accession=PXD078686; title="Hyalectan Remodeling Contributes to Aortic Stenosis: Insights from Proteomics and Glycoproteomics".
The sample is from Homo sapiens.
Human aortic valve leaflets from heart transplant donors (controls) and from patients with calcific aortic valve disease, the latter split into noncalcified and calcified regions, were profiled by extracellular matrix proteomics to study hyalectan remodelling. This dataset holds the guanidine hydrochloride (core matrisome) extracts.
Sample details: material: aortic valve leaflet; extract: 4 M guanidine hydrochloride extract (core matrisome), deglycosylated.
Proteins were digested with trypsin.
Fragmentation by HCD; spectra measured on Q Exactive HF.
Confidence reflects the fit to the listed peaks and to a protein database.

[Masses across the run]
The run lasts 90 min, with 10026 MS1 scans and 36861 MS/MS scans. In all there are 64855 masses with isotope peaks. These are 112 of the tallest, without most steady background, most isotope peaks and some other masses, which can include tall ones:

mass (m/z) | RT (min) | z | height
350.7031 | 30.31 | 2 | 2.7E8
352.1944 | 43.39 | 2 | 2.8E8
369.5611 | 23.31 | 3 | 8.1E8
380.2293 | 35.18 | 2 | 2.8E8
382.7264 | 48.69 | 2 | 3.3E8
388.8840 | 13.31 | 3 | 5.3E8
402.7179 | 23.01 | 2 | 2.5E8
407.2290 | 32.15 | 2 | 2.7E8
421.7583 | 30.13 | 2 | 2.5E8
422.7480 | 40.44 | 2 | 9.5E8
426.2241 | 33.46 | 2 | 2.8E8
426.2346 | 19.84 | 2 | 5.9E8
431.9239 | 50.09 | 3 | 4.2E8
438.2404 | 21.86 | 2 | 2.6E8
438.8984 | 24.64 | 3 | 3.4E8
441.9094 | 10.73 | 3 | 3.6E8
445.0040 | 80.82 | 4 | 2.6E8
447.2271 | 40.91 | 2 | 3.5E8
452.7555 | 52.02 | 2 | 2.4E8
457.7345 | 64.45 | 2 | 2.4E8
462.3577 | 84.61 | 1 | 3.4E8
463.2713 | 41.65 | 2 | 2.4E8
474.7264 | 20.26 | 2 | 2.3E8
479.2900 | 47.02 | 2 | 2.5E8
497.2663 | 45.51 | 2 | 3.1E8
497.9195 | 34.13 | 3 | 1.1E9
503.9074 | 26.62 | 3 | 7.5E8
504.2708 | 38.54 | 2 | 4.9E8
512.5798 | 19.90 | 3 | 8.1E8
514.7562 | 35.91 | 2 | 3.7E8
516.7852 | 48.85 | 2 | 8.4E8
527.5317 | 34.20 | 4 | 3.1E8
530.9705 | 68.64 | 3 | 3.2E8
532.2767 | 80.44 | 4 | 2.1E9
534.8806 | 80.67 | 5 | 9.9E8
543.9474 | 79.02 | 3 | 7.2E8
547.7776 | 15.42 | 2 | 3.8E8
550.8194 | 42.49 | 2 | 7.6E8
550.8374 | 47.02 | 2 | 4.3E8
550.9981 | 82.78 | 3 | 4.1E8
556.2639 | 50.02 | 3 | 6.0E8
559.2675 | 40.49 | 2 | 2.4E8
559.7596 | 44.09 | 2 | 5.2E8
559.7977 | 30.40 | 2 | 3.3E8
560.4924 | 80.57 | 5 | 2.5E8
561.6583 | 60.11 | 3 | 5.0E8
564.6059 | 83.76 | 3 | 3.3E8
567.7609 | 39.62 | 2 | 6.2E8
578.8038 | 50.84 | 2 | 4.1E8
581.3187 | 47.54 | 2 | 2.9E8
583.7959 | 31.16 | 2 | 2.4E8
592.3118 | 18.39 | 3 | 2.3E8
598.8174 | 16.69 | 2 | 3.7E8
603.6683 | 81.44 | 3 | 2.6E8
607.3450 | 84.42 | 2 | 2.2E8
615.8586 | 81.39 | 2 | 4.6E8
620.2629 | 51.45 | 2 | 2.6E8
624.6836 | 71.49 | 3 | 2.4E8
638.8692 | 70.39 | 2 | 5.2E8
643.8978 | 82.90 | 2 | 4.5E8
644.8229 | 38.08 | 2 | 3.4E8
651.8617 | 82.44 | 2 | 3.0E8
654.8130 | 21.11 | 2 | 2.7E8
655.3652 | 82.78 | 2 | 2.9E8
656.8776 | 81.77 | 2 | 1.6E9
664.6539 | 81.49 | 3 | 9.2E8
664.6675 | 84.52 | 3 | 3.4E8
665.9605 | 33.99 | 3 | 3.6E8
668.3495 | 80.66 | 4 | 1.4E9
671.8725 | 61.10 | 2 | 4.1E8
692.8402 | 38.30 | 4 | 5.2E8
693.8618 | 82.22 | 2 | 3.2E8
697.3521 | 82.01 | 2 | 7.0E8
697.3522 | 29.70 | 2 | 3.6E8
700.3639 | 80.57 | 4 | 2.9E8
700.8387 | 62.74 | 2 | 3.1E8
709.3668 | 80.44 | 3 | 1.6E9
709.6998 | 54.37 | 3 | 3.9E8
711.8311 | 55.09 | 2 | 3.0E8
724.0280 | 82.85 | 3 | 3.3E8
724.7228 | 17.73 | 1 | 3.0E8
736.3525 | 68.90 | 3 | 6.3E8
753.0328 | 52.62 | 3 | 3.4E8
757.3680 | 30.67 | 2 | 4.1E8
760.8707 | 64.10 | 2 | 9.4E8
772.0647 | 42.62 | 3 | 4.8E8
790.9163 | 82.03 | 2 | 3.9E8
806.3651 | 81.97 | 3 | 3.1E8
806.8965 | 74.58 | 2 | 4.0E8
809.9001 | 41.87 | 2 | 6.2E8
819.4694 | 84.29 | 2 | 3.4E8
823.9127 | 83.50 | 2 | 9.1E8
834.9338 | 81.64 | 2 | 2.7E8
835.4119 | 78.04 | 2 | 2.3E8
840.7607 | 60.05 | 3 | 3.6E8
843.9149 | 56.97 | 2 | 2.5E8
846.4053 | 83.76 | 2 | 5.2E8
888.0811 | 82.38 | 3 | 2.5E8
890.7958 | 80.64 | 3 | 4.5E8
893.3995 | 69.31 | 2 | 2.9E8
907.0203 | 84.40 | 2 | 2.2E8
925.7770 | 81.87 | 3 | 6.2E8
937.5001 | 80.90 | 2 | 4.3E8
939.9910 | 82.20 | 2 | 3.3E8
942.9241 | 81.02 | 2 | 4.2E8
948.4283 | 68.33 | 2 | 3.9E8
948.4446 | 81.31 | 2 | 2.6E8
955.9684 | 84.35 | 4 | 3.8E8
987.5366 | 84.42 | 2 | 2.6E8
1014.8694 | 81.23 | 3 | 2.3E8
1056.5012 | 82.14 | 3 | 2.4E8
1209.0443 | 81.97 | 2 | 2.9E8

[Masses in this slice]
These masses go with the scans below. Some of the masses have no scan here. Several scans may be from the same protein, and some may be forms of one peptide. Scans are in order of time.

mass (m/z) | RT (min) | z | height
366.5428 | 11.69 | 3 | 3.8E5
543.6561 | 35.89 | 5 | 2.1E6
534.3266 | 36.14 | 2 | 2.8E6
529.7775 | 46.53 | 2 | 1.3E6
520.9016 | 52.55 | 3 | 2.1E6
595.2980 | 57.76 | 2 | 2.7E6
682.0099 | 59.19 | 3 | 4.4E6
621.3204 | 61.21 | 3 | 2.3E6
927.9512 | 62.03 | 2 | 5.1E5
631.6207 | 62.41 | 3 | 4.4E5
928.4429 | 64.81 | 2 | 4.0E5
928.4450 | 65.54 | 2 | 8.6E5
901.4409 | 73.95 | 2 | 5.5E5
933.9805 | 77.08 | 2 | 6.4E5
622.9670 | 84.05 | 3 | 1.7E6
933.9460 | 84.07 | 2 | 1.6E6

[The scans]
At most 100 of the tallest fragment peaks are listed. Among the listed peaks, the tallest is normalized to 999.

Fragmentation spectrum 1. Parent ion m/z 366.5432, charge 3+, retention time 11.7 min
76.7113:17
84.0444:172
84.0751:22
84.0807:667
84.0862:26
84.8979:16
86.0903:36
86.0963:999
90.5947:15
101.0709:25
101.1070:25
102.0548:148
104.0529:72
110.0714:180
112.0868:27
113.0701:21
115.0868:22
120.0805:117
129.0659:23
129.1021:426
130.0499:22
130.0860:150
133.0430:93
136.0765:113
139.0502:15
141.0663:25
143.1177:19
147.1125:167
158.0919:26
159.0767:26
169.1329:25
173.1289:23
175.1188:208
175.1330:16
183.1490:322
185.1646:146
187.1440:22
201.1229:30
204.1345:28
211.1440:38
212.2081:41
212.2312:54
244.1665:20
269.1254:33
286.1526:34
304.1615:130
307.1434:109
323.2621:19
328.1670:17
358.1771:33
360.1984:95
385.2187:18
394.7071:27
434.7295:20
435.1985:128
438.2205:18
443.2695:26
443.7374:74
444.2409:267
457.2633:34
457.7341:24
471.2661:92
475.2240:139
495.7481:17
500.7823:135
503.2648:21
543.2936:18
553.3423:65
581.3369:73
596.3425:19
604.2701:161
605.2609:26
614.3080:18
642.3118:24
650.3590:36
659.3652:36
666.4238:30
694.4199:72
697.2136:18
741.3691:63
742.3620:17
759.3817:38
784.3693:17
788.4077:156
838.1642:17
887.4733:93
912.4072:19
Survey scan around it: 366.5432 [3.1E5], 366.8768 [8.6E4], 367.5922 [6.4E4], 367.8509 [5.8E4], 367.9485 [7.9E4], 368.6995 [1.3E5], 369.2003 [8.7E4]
Possible identities:
* PIVERPVC(+57.02)K, probability 0.75
* PLVERPVC(+57.02)K, probability 0.20
The I/L forms fit the peaks equally well.
Source protein: Prothrombin (F2, P00734)
Peak labels (best match):
86.10	Imm-L/I
84.08	Imm-K-NH3
129.10	y1-H2O
183.15	a2
444.24	y7^2
84.04	Imm-E-H2O
147.11	y1
788.41	y6
130.09	y1-NH3
102.05	Imm-E
500.78	y8^2
307.14	y2
133.04	Imm-C(cam)
887.47	y7
211.14	b2
659.37	y5
394.71	y6^2
112.09	Imm-R-NH3
101.11	Imm-K
503.26	y4
385.22	int VER

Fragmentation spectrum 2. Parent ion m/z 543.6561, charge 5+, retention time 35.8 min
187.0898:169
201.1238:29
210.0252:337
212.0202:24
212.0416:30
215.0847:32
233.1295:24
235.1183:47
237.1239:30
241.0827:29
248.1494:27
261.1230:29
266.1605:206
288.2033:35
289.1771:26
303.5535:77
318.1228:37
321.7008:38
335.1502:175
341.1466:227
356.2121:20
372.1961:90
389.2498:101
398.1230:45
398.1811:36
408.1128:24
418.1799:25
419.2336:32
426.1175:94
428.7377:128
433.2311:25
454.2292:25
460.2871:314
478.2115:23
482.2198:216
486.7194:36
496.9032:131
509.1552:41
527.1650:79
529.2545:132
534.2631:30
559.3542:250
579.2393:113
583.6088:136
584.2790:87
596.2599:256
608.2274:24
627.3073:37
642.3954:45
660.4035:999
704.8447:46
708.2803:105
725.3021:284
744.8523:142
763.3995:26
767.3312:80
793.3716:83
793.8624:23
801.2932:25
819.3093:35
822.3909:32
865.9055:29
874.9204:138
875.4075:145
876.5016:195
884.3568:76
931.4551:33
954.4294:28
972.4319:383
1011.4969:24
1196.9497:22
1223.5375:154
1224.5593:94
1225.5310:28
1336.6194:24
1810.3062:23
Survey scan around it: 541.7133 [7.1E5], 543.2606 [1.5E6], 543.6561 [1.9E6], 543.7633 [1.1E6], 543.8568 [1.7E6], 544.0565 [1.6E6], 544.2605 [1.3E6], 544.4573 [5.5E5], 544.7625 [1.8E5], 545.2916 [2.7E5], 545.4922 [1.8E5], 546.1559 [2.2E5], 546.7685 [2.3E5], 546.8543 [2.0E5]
Possible identities:
* YPHKPEIN(+0.98)STTHPGADLQENFC(+57.02)R selected as M+2, probability 0.80
* YPHKPEINSTTHPGADLQ(+0.98)ENFC(+57.02)R selected as M+2, probability 0.05
Source protein: Prothrombin (F2, P00734)
Peak labels (best match):
972.43	y17-NH3^2
725.30	y5
596.26	y4
341.15	int PGAD
482.22	y3
335.15	y2
579.24	y4-NH3
708.28	y5-NH3
793.37	b21^3
318.12	y2-NH3
398.18	b3
534.26	b9^2
261.12	b2
433.23	b7^2
454.23	int PGADL
418.18	y6-H2O^2
233.13	a2

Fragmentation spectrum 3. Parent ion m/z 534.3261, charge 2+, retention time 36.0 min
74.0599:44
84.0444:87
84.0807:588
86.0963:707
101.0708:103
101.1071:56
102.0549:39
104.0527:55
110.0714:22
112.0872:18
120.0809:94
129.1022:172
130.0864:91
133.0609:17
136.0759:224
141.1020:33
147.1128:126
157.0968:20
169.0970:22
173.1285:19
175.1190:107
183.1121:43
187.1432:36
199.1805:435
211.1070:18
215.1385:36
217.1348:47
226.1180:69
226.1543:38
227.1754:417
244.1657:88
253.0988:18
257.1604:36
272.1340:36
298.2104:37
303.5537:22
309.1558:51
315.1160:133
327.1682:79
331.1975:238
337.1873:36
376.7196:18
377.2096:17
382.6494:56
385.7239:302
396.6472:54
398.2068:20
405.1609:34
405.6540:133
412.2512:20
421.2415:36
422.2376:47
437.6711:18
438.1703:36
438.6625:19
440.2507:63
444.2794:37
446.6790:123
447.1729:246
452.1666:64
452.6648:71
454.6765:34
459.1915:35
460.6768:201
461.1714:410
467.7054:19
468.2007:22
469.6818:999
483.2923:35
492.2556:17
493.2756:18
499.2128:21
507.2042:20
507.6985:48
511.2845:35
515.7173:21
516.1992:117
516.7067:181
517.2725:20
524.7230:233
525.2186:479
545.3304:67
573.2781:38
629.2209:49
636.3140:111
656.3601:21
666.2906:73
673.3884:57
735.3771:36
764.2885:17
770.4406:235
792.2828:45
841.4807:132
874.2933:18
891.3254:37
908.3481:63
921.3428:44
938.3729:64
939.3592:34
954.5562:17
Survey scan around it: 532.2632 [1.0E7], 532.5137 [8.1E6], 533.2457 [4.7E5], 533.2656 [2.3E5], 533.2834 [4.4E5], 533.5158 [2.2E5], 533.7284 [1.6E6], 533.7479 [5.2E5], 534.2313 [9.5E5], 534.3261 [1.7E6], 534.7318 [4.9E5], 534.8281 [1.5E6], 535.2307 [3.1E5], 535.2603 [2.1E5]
Possible identities:
* LLAPQTLPSK, probability 0.95
Source protein: a variant or close relative of Osteopontin (SPP1, P10451)
Peak labels:
86.10	Imm-L/I
84.08	Imm-K-NH3
199.18	a2
227.18	b2
385.72	y7^2
331.20	y3
770.44	y7
129.10	y1-H2O
841.48	y8
147.11	y1
101.07	Imm-Q
130.09	y1-NH3
84.04	Imm-Q-NH3
327.17	int PQT
545.33	y5
440.25	int PQTL
673.39	y6
101.11	Imm-K
309.16	int PQT-H2O
74.06	Imm-T
444.28	y4
298.21	b3
421.24	y8^2
656.36	y6-NH3
376.72	y7-H2O^2
954.56	y9
377.21	y7-NH3^2

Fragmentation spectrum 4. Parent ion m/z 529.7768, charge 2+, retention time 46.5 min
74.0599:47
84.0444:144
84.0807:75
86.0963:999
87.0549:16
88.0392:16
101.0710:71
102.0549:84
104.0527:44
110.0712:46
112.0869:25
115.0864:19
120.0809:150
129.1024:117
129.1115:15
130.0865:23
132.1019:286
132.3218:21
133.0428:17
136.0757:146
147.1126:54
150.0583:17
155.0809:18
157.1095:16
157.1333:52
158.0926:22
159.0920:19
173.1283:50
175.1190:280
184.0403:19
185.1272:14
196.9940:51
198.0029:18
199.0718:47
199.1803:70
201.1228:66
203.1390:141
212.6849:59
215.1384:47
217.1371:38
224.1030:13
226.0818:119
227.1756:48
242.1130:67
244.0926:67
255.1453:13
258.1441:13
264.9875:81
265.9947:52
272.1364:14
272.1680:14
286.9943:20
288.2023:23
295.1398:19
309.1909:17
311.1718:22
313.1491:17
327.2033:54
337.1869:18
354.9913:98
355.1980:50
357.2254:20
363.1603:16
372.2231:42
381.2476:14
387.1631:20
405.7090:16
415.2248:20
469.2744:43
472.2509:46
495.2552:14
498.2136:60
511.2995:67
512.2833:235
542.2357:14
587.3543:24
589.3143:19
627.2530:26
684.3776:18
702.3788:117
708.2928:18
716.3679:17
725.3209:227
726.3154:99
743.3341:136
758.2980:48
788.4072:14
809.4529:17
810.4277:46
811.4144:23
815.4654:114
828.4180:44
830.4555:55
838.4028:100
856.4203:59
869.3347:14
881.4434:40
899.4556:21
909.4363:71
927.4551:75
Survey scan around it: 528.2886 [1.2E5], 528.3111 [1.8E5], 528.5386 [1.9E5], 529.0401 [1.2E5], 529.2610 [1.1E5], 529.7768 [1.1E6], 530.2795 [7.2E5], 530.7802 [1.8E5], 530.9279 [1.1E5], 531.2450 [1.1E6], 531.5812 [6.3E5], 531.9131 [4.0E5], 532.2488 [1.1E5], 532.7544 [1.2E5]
Possible identities:
* ENLDRDIAL, probability 0.99
Source protein: Prothrombin (F2, P00734)
Peak labels:
86.10	Imm-L/I
132.10	y1
725.32	b6-H2O
84.04	Imm-E-H2O
203.14	y2
743.33	b6
226.08	b2-H2O
702.38	y6
815.47	y7
838.40	b7-H2O
726.32	b6-NH3
102.05	a1
927.46	b8
909.44	b8-H2O
244.09	b2
856.42	b7
828.42	a7
112.09	Imm-R-NH3
587.35	y5
899.46	a8
387.16	int DRD
684.38	y6-H2O
88.04	Imm-D
363.16	b6-H2O^2
87.05	Imm-N
272.14	int DR
185.13	y2-H2O

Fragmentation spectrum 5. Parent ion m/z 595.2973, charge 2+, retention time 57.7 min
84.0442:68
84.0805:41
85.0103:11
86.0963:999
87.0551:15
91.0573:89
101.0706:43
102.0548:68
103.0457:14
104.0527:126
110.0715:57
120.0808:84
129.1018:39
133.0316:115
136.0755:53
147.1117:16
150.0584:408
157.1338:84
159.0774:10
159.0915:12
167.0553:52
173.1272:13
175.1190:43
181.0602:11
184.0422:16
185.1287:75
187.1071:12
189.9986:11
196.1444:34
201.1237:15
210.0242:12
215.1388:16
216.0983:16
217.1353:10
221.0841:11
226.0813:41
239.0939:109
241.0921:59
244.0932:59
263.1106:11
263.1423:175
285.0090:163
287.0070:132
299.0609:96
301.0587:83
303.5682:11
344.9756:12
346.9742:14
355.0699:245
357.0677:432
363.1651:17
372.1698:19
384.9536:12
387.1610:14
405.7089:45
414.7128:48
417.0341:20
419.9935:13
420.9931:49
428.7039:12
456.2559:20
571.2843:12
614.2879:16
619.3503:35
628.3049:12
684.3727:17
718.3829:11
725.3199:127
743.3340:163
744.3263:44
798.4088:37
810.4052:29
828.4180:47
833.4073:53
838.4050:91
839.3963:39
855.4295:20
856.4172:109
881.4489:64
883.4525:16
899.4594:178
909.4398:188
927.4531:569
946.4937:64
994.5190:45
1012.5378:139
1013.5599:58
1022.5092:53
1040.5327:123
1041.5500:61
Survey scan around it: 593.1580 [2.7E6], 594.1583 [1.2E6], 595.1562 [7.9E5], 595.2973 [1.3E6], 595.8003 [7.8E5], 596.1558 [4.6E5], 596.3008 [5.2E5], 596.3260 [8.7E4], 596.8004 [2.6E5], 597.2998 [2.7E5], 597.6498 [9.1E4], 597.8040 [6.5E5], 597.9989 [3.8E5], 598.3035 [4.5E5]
Relative to scan 4, this peptide measures about 131.04 Da heavier. The peaks in common include that scan's b2, b6, b7 and b8. Shifted by that mass: that scan's y1 to 263.14 (y2 here), y7 to 946.49 (y8 here).
Possible identities:
* ENLDRDIALM, probability 0.99
Source protein: Prothrombin (F2, P00734)
Peak labels:
86.10	Imm-L/I
927.45	b8
150.06	y1
909.44	b8-H2O
899.46	a8
263.14	y2
743.33	b6
1012.54	a9
725.32	b6-H2O
104.05	Imm-M
1040.53	b9
856.42	b7
838.41	b7-H2O
157.13	int IA-CO
185.13	int IA
84.04	Imm-E-H2O
102.05	a1
946.49	y8
244.09	b2
828.42	a7
226.08	b2-H2O
839.40	b7-NH3
456.26	int RDIA
372.17	b6^2
363.17	b6-H2O^2
216.10	a2
87.06	Imm-N
387.16	int DRD
628.30	b5

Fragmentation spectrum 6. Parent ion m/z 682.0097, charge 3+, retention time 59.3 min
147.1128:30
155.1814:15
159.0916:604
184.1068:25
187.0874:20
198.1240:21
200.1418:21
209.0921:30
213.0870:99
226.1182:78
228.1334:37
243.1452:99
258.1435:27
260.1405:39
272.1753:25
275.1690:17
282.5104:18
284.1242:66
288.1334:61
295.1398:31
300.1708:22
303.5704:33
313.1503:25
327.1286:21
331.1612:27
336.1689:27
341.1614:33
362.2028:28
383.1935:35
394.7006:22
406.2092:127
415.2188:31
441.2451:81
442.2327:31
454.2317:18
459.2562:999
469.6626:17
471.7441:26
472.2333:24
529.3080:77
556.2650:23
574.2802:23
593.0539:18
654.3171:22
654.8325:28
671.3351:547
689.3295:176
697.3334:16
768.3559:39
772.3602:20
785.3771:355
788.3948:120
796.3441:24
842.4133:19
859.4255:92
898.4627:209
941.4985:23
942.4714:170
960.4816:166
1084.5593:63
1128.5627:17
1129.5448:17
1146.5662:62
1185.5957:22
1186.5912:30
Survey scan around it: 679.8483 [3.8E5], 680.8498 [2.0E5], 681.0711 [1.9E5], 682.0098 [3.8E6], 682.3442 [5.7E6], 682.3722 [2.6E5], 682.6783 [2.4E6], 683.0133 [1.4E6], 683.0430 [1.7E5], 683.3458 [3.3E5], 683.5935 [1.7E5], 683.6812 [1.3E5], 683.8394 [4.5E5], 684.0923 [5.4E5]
Possible identities:
* NKYPDAVATWLNPDPSQK, probability 0.99
Source protein: Osteopontin (SPP1, P10451)
Peak labels:
459.26	y4
159.09	Imm-W
671.34	y6
785.38	y7
898.46	y8
689.33	b6
942.47	b9-H2O
960.48	b9
406.21	b3
788.39	b7
243.15	b2
213.09	int PD
859.43	b8
441.25	y4-H2O
226.12	b2-NH3
284.12	int PDA
1146.57	b10
288.13	int TW
768.36	y7-NH3
260.14	int TW-CO
228.13	int LN
383.19	int PDAV
295.14	int PSQ-H2O
442.23	y4-NH3
147.11	y1
1186.59	y10 M+1
362.20	y3
258.14	y2-NH3
336.17	y6^2
471.74	b9-H2O^2
313.15	int PSQ
272.18	int WL-CO
472.23	b9-NH3^2
574.28	y5
556.27	y5-H2O
300.17	int WL
394.70	b7^2
1185.60	y10
654.32	y6-NH3
327.13	int NPD
842.41	b8-NH3
454.23	int PDAVA
275.17	y2
1129.54	b10-NH3
1128.56	b10-H2O

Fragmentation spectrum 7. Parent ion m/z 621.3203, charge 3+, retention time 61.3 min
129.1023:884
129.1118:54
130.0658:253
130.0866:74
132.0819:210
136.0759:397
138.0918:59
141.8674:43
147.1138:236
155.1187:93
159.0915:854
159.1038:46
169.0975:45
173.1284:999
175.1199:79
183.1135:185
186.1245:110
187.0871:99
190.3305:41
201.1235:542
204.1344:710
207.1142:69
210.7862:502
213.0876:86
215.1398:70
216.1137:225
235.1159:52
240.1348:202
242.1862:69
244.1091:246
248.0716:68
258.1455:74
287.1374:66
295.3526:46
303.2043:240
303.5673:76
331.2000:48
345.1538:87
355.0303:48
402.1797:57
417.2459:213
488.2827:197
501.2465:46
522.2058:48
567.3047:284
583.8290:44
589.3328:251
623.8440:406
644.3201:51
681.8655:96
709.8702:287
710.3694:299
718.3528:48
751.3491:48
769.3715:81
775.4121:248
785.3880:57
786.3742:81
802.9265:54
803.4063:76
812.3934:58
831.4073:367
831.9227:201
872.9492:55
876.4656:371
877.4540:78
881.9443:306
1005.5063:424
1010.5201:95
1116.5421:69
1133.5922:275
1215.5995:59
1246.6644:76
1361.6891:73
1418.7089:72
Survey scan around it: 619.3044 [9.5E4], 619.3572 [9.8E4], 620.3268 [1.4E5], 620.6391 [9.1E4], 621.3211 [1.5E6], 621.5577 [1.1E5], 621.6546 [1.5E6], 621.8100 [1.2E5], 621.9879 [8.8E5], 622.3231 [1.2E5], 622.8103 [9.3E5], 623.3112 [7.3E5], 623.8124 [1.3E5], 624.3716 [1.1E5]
Possible identities:
* VTGWGN(+0.98)LKETWTANVGK, probability 0.98
Source protein: Prothrombin (F2, P00734)
Peak labels:
173.13	a2
129.10	y1-H2O
159.09	Imm-W
204.13	y2
201.12	b2
1005.51	y9
623.84	y11^2
876.47	y8
831.41	y15^2
881.94	y16^2
710.37	y13^2 M+1
709.87	y13^2
567.30	y10^2
1133.59	y10
589.33	y6
775.41	y7
244.11	int GW
303.20	y3
147.11	y1
216.11	int GW-CO
417.25	y4
240.13	b3-H2O
488.28	y5
183.11	b2-H2O
186.12	y2-H2O
345.15	int TGW
1246.66	y11
258.15	b3
130.09	y1-NH3
1361.69	y12
242.19	int LK
287.14	int TAN
402.18	int TGWG
872.95	y16-H2O^2
501.25	b5

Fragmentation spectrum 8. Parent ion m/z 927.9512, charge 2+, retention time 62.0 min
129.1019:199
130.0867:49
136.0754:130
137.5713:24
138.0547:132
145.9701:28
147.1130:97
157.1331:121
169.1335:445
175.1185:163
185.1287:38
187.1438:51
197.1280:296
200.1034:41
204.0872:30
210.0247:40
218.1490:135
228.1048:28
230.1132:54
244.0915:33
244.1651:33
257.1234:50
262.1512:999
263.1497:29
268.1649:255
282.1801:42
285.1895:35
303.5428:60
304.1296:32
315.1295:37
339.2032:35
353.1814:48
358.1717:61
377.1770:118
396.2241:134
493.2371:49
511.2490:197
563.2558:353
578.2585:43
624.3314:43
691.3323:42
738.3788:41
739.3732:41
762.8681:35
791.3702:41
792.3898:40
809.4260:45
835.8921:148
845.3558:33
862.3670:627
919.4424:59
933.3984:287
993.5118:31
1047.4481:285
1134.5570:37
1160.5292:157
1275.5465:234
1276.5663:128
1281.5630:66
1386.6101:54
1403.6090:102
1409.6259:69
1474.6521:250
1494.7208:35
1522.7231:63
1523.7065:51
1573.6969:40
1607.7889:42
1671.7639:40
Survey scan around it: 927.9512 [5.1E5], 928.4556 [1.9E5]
Possible identities:
* AIPVAQDLNAPSDWDSR, probability 0.99
Source protein: Osteopontin (SPP1, P10451)
Peak labels:
262.15	y2
862.37	y7
169.13	int PV-CO
563.26	y4
197.13	int PV
933.40	y8
1047.45	y9
268.16	int PVA
1474.65	y13
1275.55	y11
511.25	int PVAQD
175.12	y1
1160.53	y10
835.89	y15^2
396.22	int PVAQ
157.13	a2
377.18	y3
1403.61	y12
919.44	precursor-NH3^2
624.33	int PVAQDL
282.18	b3
200.10	int AQ
185.13	b2
315.13	int AQD
244.09	int QD

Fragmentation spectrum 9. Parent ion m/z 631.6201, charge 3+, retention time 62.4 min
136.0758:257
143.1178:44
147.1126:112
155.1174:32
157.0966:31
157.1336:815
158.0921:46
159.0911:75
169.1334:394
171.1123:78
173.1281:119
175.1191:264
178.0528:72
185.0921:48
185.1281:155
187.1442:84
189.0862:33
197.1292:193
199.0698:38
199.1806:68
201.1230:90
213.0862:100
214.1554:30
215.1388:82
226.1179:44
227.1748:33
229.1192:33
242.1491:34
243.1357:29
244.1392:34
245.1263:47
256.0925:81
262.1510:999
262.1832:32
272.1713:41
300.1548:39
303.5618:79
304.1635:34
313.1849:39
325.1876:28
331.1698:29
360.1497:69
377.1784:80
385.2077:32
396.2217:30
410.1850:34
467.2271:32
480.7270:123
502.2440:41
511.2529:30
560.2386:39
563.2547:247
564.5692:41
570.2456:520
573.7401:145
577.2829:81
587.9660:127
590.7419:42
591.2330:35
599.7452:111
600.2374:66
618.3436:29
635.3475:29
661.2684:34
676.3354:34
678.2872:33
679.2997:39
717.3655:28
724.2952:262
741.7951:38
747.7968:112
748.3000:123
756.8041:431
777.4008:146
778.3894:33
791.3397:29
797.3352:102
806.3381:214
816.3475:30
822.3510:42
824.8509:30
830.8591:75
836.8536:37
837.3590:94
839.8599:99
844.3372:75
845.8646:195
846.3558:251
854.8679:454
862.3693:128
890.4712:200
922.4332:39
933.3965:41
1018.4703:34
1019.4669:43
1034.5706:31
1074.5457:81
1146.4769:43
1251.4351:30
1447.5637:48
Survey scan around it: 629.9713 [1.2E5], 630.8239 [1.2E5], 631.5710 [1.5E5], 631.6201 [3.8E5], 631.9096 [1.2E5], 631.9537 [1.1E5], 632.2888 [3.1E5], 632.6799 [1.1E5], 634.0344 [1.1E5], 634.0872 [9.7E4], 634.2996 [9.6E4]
Compared with scan 8, this peptide measures about 37.95 Da heavier. The peaks in common include scan 8's b2, y1, y2, y3, y4 and y7. Moved by the same mass, divided by the ion's charge: that scan's y15^2 to 854.87.
Possible identities:
* AIPVAQDLNAPSDWDSR, carrying a calcium ion in place of two protons (+37.947 Da) at an undetermined site, probability 0.90
Source protein: Osteopontin (SPP1, P10451)
Peak labels:
262.15	y2
157.13	a2
570.25	y15^3
854.87	y15^2
756.80	y13^2
169.13	int PV-CO
175.12	y1
846.36	y15-NH3^2
563.25	y4
806.34	y14^2
845.86	y15-H2O^2
197.13	int PV
185.13	b2
862.37	y7
748.30	y13-H2O^2 M+1
747.80	y13-H2O^2
797.34	y14-H2O^2
377.18	y3
171.11	int VA
159.09	Imm-W
360.15	y3-NH3
185.09	int PS
245.13	y2-NH3
158.09	y1-NH3
143.12	int VA-CO
244.14	y2-H2O
678.29	y5
157.10	int PS-CO
396.22	int PVAQ

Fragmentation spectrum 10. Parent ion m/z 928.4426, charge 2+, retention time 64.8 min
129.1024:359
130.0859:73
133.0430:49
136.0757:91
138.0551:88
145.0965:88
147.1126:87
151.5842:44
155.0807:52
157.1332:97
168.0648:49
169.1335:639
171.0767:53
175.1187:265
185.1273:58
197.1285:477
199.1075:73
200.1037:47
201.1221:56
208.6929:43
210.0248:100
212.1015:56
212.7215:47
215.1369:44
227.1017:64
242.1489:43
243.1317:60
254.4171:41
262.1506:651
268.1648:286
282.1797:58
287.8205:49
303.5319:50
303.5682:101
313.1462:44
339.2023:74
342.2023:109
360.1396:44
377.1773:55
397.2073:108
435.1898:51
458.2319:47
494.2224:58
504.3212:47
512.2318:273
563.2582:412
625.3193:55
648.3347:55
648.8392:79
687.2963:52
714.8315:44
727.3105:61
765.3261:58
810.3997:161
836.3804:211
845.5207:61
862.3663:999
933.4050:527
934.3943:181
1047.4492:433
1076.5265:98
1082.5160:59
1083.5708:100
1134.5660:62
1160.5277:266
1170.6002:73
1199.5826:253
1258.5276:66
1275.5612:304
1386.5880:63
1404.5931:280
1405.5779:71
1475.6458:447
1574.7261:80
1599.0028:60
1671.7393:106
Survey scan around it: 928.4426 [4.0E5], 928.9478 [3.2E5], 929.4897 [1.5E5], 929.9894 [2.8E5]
Against scan 8, the neutral mass is about 0.98 Da heavier. The peaks in common include that scan's y2, y3, y4, y7, y8, y9, y10 and y11. Moved by the same mass, divided by the ion's charge: that scan's y12 to 1404.59, y13 to 1475.65, y15^2 to 836.38.
Possible identities:
* AIPVAQ(+0.98)DLNAPSDWDSR, probability 0.99
Source protein: Osteopontin (SPP1, P10451)
Peak labels:
862.37	y7
262.15	y2
169.13	int PV-CO
933.41	y8
197.13	int PV
1475.65	y13
1047.45	y9
563.26	y4
1275.56	y11
268.16	int PVA
1404.59	y12
512.23	int PVAQ(+0.98)D
1160.53	y10
175.12	y1
836.38	y15^2
397.21	int PVAQ(+0.98)
1671.74	y15
157.13	a2
1574.73	y14
1258.53	y11-NH3
1386.59	y12-H2O
765.33	y6
282.18	b3
185.13	b2
625.32	int PVAQ(+0.98)DL
377.18	y3

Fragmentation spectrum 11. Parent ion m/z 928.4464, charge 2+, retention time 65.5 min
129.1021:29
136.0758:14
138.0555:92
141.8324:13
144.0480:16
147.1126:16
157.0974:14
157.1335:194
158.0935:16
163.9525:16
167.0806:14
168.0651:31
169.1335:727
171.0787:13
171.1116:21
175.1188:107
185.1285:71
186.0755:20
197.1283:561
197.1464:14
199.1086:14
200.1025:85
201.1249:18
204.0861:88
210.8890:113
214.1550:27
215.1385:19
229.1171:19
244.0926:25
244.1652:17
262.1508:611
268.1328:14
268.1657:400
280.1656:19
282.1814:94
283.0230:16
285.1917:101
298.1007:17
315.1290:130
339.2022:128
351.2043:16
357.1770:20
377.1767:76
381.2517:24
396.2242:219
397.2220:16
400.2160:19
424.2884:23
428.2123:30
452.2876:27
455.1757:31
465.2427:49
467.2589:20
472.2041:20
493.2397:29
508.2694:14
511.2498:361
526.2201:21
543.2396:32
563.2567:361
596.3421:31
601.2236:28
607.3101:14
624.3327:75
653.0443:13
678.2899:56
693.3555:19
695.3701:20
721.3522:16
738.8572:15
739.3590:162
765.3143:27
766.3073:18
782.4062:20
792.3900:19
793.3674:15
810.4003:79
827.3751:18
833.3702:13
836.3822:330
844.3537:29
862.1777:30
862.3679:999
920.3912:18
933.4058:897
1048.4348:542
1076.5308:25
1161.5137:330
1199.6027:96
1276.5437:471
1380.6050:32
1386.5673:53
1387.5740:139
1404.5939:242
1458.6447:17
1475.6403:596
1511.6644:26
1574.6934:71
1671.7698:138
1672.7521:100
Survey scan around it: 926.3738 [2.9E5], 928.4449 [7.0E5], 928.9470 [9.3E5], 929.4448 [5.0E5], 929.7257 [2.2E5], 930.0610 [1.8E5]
Same precursor as scan 10. A modification may sit on another residue here, which would move the fragments between the two sites. Recurring here: that scan's y6, y7, y8, y12, y13, y14, y15 and y15^2.
Possible identities:
* AIPVAQDLN(+0.98)APSDWDSR, probability 0.99
Source protein: Osteopontin (SPP1, P10451)
Peak labels:
862.37	y7
933.41	y8
169.13	int PV-CO
262.15	y2
1475.64	y13
197.13	int PV
1048.43	y9
1276.54	y11
268.17	int PVA
511.25	int PVAQD
563.26	y4
836.38	y15^2
1161.51	y10
1404.59	y12
396.22	int PVAQ
157.13	a2
1387.57	y12-NH3
1671.77	y15
315.13	int AQD
175.12	y1
282.18	b3
200.10	int AQ
377.18	y3
624.33	int PVAQDL
185.13	b2
1574.69	y14
678.29	y5
428.21	int AQDL
844.35	y7-H2O
601.22	int PSDWD
452.29	b5
765.31	y6
244.09	int QD
381.25	b4
424.29	a5
171.11	int VA
472.20	int QDLN(+0.98)
695.37	b7
357.18	int QDL
229.12	int DL
201.12	int DL-CO
827.38	y15-H2O^2
158.09	y1-NH3

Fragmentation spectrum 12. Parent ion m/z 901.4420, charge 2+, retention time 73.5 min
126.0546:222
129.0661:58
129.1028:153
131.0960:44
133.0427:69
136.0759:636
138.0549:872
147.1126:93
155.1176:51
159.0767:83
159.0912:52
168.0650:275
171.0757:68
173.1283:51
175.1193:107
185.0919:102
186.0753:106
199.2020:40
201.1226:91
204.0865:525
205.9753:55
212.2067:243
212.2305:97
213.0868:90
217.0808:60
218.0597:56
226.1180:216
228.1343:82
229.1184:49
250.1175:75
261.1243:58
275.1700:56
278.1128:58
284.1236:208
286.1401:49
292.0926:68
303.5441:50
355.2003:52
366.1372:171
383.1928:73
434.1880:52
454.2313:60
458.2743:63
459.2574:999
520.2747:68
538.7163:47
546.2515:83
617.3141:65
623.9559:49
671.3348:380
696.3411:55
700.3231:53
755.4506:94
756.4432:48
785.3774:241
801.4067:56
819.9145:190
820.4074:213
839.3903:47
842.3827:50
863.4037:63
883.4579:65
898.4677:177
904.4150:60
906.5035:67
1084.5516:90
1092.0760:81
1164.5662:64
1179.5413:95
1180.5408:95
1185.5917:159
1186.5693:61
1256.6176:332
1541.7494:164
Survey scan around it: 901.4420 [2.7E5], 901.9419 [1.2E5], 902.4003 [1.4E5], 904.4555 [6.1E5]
Relative to scan 6, this peptide measures about 242.14 Da lighter. The peaks in common include scan 6's y1, y2, y4, y6, y7, y8 and y10. Moved by the same mass: scan 6's b7 to 546.25 (b5 here), b10 to 904.42 (b8 here).
Possible identities:
* YPDAVATWLNPDPSQK, probability 0.99
Source protein: Osteopontin (SPP1, P10451)
Peak labels:
459.26	y4
136.08	Imm-Y
671.33	y6
1256.62	y11
785.38	y7
284.12	int PDA
819.91	y15^2
898.47	y8
1541.75	y14
1185.59	y10
129.10	y1-H2O
147.11	y1
1084.55	y9
546.25	b5
383.19	int PDAV
904.42	b8
454.23	int PDAVA
261.12	b2
275.17	y2
700.32	b7-H2O
159.09	Imm-W
286.14	int DAV

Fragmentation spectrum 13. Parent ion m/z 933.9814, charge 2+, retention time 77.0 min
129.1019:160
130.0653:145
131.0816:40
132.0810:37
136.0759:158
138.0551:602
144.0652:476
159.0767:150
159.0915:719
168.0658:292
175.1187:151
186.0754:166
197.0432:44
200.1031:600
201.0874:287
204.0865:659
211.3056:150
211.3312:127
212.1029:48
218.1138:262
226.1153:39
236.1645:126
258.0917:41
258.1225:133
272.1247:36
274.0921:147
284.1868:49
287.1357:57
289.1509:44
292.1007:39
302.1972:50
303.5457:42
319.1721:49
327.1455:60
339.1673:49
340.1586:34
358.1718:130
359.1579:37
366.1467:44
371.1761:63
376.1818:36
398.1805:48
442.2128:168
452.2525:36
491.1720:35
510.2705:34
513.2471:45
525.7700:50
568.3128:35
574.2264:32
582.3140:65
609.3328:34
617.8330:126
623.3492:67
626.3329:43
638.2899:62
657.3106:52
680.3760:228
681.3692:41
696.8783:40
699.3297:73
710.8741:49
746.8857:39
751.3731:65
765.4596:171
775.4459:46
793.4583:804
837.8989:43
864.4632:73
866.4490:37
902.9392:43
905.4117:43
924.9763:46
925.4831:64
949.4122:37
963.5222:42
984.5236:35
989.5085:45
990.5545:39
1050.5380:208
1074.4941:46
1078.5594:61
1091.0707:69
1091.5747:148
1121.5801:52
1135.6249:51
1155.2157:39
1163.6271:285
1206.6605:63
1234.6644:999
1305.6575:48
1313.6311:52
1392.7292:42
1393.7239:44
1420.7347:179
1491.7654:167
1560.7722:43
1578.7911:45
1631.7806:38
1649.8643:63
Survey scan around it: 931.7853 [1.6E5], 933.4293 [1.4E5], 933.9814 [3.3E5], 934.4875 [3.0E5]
Possible identities:
* LAVTTHGLPC(+57.02)LAWASAQA, probability 0.99
Source protein: Prothrombin (F2, P00734)
Peak labels:
1234.66	b12
793.46	b8
159.09	Imm-W
200.10	y2-H2O
201.09	y2-NH3
1163.63	b11
218.11	y2
680.38	b7
1050.54	b10
1420.73	b13
765.46	a8
442.21	int PC(+57.02)LA
1491.77	b14
159.08	int AS
258.12	int AW
358.17	y4-H2O
617.83	b12^2
699.33	int PC(+57.02)LAWA
623.35	b6
582.31	b11^2
925.48	precursor-NH3^2
1206.66	a12
1649.86	b16
371.18	int LPC(+57.02)
287.14	int SAQ
1135.62	a11
525.77	b10^2
710.87	b13^2
924.98	precursor-H2O^2
1074.49	y10
775.45	b8-H2O
1578.79	b15
289.15	y3
1560.77	b15-H2O
258.09	int PC(+57.02)
131.08	int AS-CO
359.16	y4-NH3
376.18	y4
272.12	y3-NH3
340.16	int TTH

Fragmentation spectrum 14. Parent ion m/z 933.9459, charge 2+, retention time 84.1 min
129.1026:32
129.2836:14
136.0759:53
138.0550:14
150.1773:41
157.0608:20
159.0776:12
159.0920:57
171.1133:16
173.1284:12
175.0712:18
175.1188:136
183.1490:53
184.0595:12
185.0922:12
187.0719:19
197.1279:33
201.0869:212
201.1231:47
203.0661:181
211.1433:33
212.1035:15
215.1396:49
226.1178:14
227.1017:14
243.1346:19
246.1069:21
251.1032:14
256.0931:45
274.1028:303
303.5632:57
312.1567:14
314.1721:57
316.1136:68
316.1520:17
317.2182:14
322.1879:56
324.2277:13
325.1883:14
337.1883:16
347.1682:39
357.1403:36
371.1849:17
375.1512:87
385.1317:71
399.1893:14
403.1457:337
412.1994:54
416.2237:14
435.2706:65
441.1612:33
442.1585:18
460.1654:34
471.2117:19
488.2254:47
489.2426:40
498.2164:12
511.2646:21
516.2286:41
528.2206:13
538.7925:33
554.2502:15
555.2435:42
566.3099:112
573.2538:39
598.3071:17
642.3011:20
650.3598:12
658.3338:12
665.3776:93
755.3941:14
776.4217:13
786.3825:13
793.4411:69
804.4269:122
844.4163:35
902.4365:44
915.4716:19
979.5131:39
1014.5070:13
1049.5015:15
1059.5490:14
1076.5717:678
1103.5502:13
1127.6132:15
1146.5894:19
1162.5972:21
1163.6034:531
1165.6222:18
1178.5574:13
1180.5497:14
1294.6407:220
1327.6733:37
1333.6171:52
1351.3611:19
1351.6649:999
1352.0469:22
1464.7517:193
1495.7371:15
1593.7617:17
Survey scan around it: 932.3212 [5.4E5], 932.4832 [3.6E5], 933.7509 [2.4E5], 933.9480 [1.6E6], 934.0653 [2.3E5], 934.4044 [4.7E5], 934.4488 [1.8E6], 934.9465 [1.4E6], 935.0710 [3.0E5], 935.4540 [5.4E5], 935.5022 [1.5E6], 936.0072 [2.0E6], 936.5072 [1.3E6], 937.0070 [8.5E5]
Possible identities:
* SDAEIGMSPWQVMLFR, probability 0.99
Source protein: Prothrombin (F2, P00734)
Peak labels:
1351.66	y11
1076.57	y8
1163.60	y9
403.15	b4
274.10	b3
1294.64	y10
201.09	int AE
1464.75	y12
203.07	b2
175.12	y1
566.31	y4
665.38	y5
375.15	a4
385.13	b4-H2O
793.44	y6
316.11	int DAE
435.27	y3
314.17	int AEI
159.09	Imm-W
322.19	y2
412.20	int PWQ
215.14	int EI-CO
256.09	b3-H2O
555.24	b6-H2O
516.23	b5
979.51	y7
573.25	b6
538.79	y8^2
511.26	int PWQV
246.11	a3
187.07	int DA
1146.59	y9-NH3
243.13	int EI
175.07	a2
171.11	int IG
1059.55	y8-NH3
755.39	int PWQVML
776.42	y6-NH3
159.08	int DA-CO
498.22	b5-H2O
185.09	int SP

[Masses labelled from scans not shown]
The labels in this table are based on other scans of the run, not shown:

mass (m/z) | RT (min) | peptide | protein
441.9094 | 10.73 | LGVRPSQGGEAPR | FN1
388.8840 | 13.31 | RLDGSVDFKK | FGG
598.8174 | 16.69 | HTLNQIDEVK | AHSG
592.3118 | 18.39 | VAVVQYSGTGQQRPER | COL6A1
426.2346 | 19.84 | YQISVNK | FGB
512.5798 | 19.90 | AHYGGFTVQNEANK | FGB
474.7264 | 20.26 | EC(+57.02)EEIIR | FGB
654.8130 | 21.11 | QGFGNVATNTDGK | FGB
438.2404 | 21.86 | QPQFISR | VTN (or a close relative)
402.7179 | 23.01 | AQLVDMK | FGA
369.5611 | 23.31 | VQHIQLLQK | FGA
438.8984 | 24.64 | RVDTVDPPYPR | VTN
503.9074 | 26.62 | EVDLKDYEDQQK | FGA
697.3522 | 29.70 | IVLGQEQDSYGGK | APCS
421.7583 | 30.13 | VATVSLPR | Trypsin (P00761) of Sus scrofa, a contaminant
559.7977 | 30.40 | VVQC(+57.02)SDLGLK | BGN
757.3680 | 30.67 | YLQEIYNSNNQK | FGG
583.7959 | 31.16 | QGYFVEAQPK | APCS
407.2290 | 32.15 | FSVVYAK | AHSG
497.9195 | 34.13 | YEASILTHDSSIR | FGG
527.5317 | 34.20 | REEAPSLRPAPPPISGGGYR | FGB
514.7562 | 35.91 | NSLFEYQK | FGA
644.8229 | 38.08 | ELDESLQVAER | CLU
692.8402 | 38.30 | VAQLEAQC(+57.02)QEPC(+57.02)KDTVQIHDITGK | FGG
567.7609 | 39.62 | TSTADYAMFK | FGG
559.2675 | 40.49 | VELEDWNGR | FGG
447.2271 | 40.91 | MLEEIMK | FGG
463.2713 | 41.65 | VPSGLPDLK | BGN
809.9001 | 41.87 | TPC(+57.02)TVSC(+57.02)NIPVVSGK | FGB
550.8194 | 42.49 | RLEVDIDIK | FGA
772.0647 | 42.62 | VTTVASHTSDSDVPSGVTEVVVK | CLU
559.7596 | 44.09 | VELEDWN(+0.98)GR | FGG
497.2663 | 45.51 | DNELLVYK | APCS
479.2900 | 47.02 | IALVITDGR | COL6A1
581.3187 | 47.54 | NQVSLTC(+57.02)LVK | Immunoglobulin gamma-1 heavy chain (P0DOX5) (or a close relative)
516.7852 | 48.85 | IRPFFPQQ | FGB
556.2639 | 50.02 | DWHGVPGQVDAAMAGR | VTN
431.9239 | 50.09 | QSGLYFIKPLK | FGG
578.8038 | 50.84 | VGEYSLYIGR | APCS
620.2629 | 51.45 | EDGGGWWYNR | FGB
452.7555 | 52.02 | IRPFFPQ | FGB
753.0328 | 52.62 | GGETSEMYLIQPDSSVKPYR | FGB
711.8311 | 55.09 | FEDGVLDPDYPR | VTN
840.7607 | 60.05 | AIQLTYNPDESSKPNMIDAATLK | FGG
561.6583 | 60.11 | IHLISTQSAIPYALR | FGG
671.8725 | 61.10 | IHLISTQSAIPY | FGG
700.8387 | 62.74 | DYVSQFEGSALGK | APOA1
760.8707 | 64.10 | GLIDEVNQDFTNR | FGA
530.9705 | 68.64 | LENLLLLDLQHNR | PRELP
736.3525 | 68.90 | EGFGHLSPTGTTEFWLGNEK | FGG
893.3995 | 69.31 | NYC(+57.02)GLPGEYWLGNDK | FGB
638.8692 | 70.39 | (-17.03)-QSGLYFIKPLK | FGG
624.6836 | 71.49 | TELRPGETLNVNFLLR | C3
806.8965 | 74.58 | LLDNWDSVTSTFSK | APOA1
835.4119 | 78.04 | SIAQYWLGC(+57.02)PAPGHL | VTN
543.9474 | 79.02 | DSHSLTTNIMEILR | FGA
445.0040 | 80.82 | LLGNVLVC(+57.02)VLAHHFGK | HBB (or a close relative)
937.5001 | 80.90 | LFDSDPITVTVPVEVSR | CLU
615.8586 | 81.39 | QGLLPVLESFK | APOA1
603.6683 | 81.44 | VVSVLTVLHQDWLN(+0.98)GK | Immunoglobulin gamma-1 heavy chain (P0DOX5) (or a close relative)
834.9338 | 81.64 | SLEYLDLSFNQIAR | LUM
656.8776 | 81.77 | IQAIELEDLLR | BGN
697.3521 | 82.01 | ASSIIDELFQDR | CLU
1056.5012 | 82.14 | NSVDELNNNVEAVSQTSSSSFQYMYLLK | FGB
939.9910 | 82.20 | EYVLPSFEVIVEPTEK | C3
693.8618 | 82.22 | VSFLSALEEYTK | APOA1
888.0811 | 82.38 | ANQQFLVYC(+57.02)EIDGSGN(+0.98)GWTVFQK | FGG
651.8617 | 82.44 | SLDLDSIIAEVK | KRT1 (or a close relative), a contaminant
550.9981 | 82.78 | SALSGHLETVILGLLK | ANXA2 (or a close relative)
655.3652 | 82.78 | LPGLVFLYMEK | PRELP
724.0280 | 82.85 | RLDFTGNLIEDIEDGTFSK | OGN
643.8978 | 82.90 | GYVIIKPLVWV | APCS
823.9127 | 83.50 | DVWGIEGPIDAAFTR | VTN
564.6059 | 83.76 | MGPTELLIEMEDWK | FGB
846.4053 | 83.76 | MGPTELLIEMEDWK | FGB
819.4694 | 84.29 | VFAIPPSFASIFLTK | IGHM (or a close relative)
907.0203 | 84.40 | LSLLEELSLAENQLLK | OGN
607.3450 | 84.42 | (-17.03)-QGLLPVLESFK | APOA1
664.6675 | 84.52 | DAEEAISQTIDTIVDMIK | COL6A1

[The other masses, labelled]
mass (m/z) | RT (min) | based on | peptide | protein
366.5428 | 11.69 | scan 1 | PIVERPVC(+57.02)K (I or L uncertain) | F2
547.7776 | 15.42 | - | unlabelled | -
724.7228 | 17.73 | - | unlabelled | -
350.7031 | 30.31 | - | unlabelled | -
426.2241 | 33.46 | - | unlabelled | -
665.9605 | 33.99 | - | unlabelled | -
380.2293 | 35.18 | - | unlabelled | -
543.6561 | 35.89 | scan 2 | YPHKPEIN(+0.98)STTHPGADLQENFC(+57.02)R selected as M+2 (uncertain) | F2
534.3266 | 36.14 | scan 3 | LLAPQTLPSK | a variant or close relative of SPP1
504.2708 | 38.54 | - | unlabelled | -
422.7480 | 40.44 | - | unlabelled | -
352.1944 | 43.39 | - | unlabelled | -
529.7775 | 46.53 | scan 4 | ENLDRDIAL | F2
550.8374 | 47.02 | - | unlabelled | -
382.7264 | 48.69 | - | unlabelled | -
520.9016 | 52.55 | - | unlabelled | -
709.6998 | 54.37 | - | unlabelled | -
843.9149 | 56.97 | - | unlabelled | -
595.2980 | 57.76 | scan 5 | ENLDRDIALM | F2
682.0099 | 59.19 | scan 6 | NKYPDAVATWLNPDPSQK | SPP1
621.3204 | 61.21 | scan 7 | VTGWGN(+0.98)LKETWTANVGK | F2
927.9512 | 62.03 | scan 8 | AIPVAQDLNAPSDWDSR | SPP1
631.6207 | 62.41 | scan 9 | AIPVAQDLNAPSDWDSR and a calcium ion in place of two protons (+37.947 Da), position not fixed by the fragments | SPP1
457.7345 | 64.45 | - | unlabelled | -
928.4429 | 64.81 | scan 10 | AIPVAQ(+0.98)DLNAPSDWDSR | SPP1
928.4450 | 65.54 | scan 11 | AIPVAQDLN(+0.98)APSDWDSR | SPP1
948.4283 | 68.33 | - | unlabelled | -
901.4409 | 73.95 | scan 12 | YPDAVATWLNPDPSQK | SPP1
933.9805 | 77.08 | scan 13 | LAVTTHGLPC(+57.02)LAWASAQA | F2
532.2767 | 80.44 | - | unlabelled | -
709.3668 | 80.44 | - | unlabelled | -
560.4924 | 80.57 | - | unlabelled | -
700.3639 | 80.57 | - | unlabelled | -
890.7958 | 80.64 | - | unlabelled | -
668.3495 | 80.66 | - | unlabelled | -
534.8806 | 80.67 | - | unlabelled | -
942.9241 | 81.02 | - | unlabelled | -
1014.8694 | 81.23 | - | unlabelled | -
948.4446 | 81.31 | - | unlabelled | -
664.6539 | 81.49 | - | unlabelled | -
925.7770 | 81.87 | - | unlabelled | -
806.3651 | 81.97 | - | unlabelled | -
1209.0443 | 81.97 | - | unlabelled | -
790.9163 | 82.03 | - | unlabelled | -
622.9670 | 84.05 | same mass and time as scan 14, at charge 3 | SDAEIGMSPWQVMLFR | F2
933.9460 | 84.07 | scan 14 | SDAEIGMSPWQVMLFR | F2
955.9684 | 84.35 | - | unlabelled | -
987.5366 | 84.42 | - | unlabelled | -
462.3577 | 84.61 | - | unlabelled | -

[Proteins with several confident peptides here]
- Scans 1, 2, 4, 5, 7, 13 and 14: 7 peptides of Prothrombin (F2, P00734). These scans cover residues 136-158, 225-242, 368-383, 457-466, 501-517 and 529-537 of its 622 residues.
- Scans 3, 6, 8, 9, 10, 11 and 12: 4 peptides of Osteopontin (SPP1, P10451) or of its close relatives.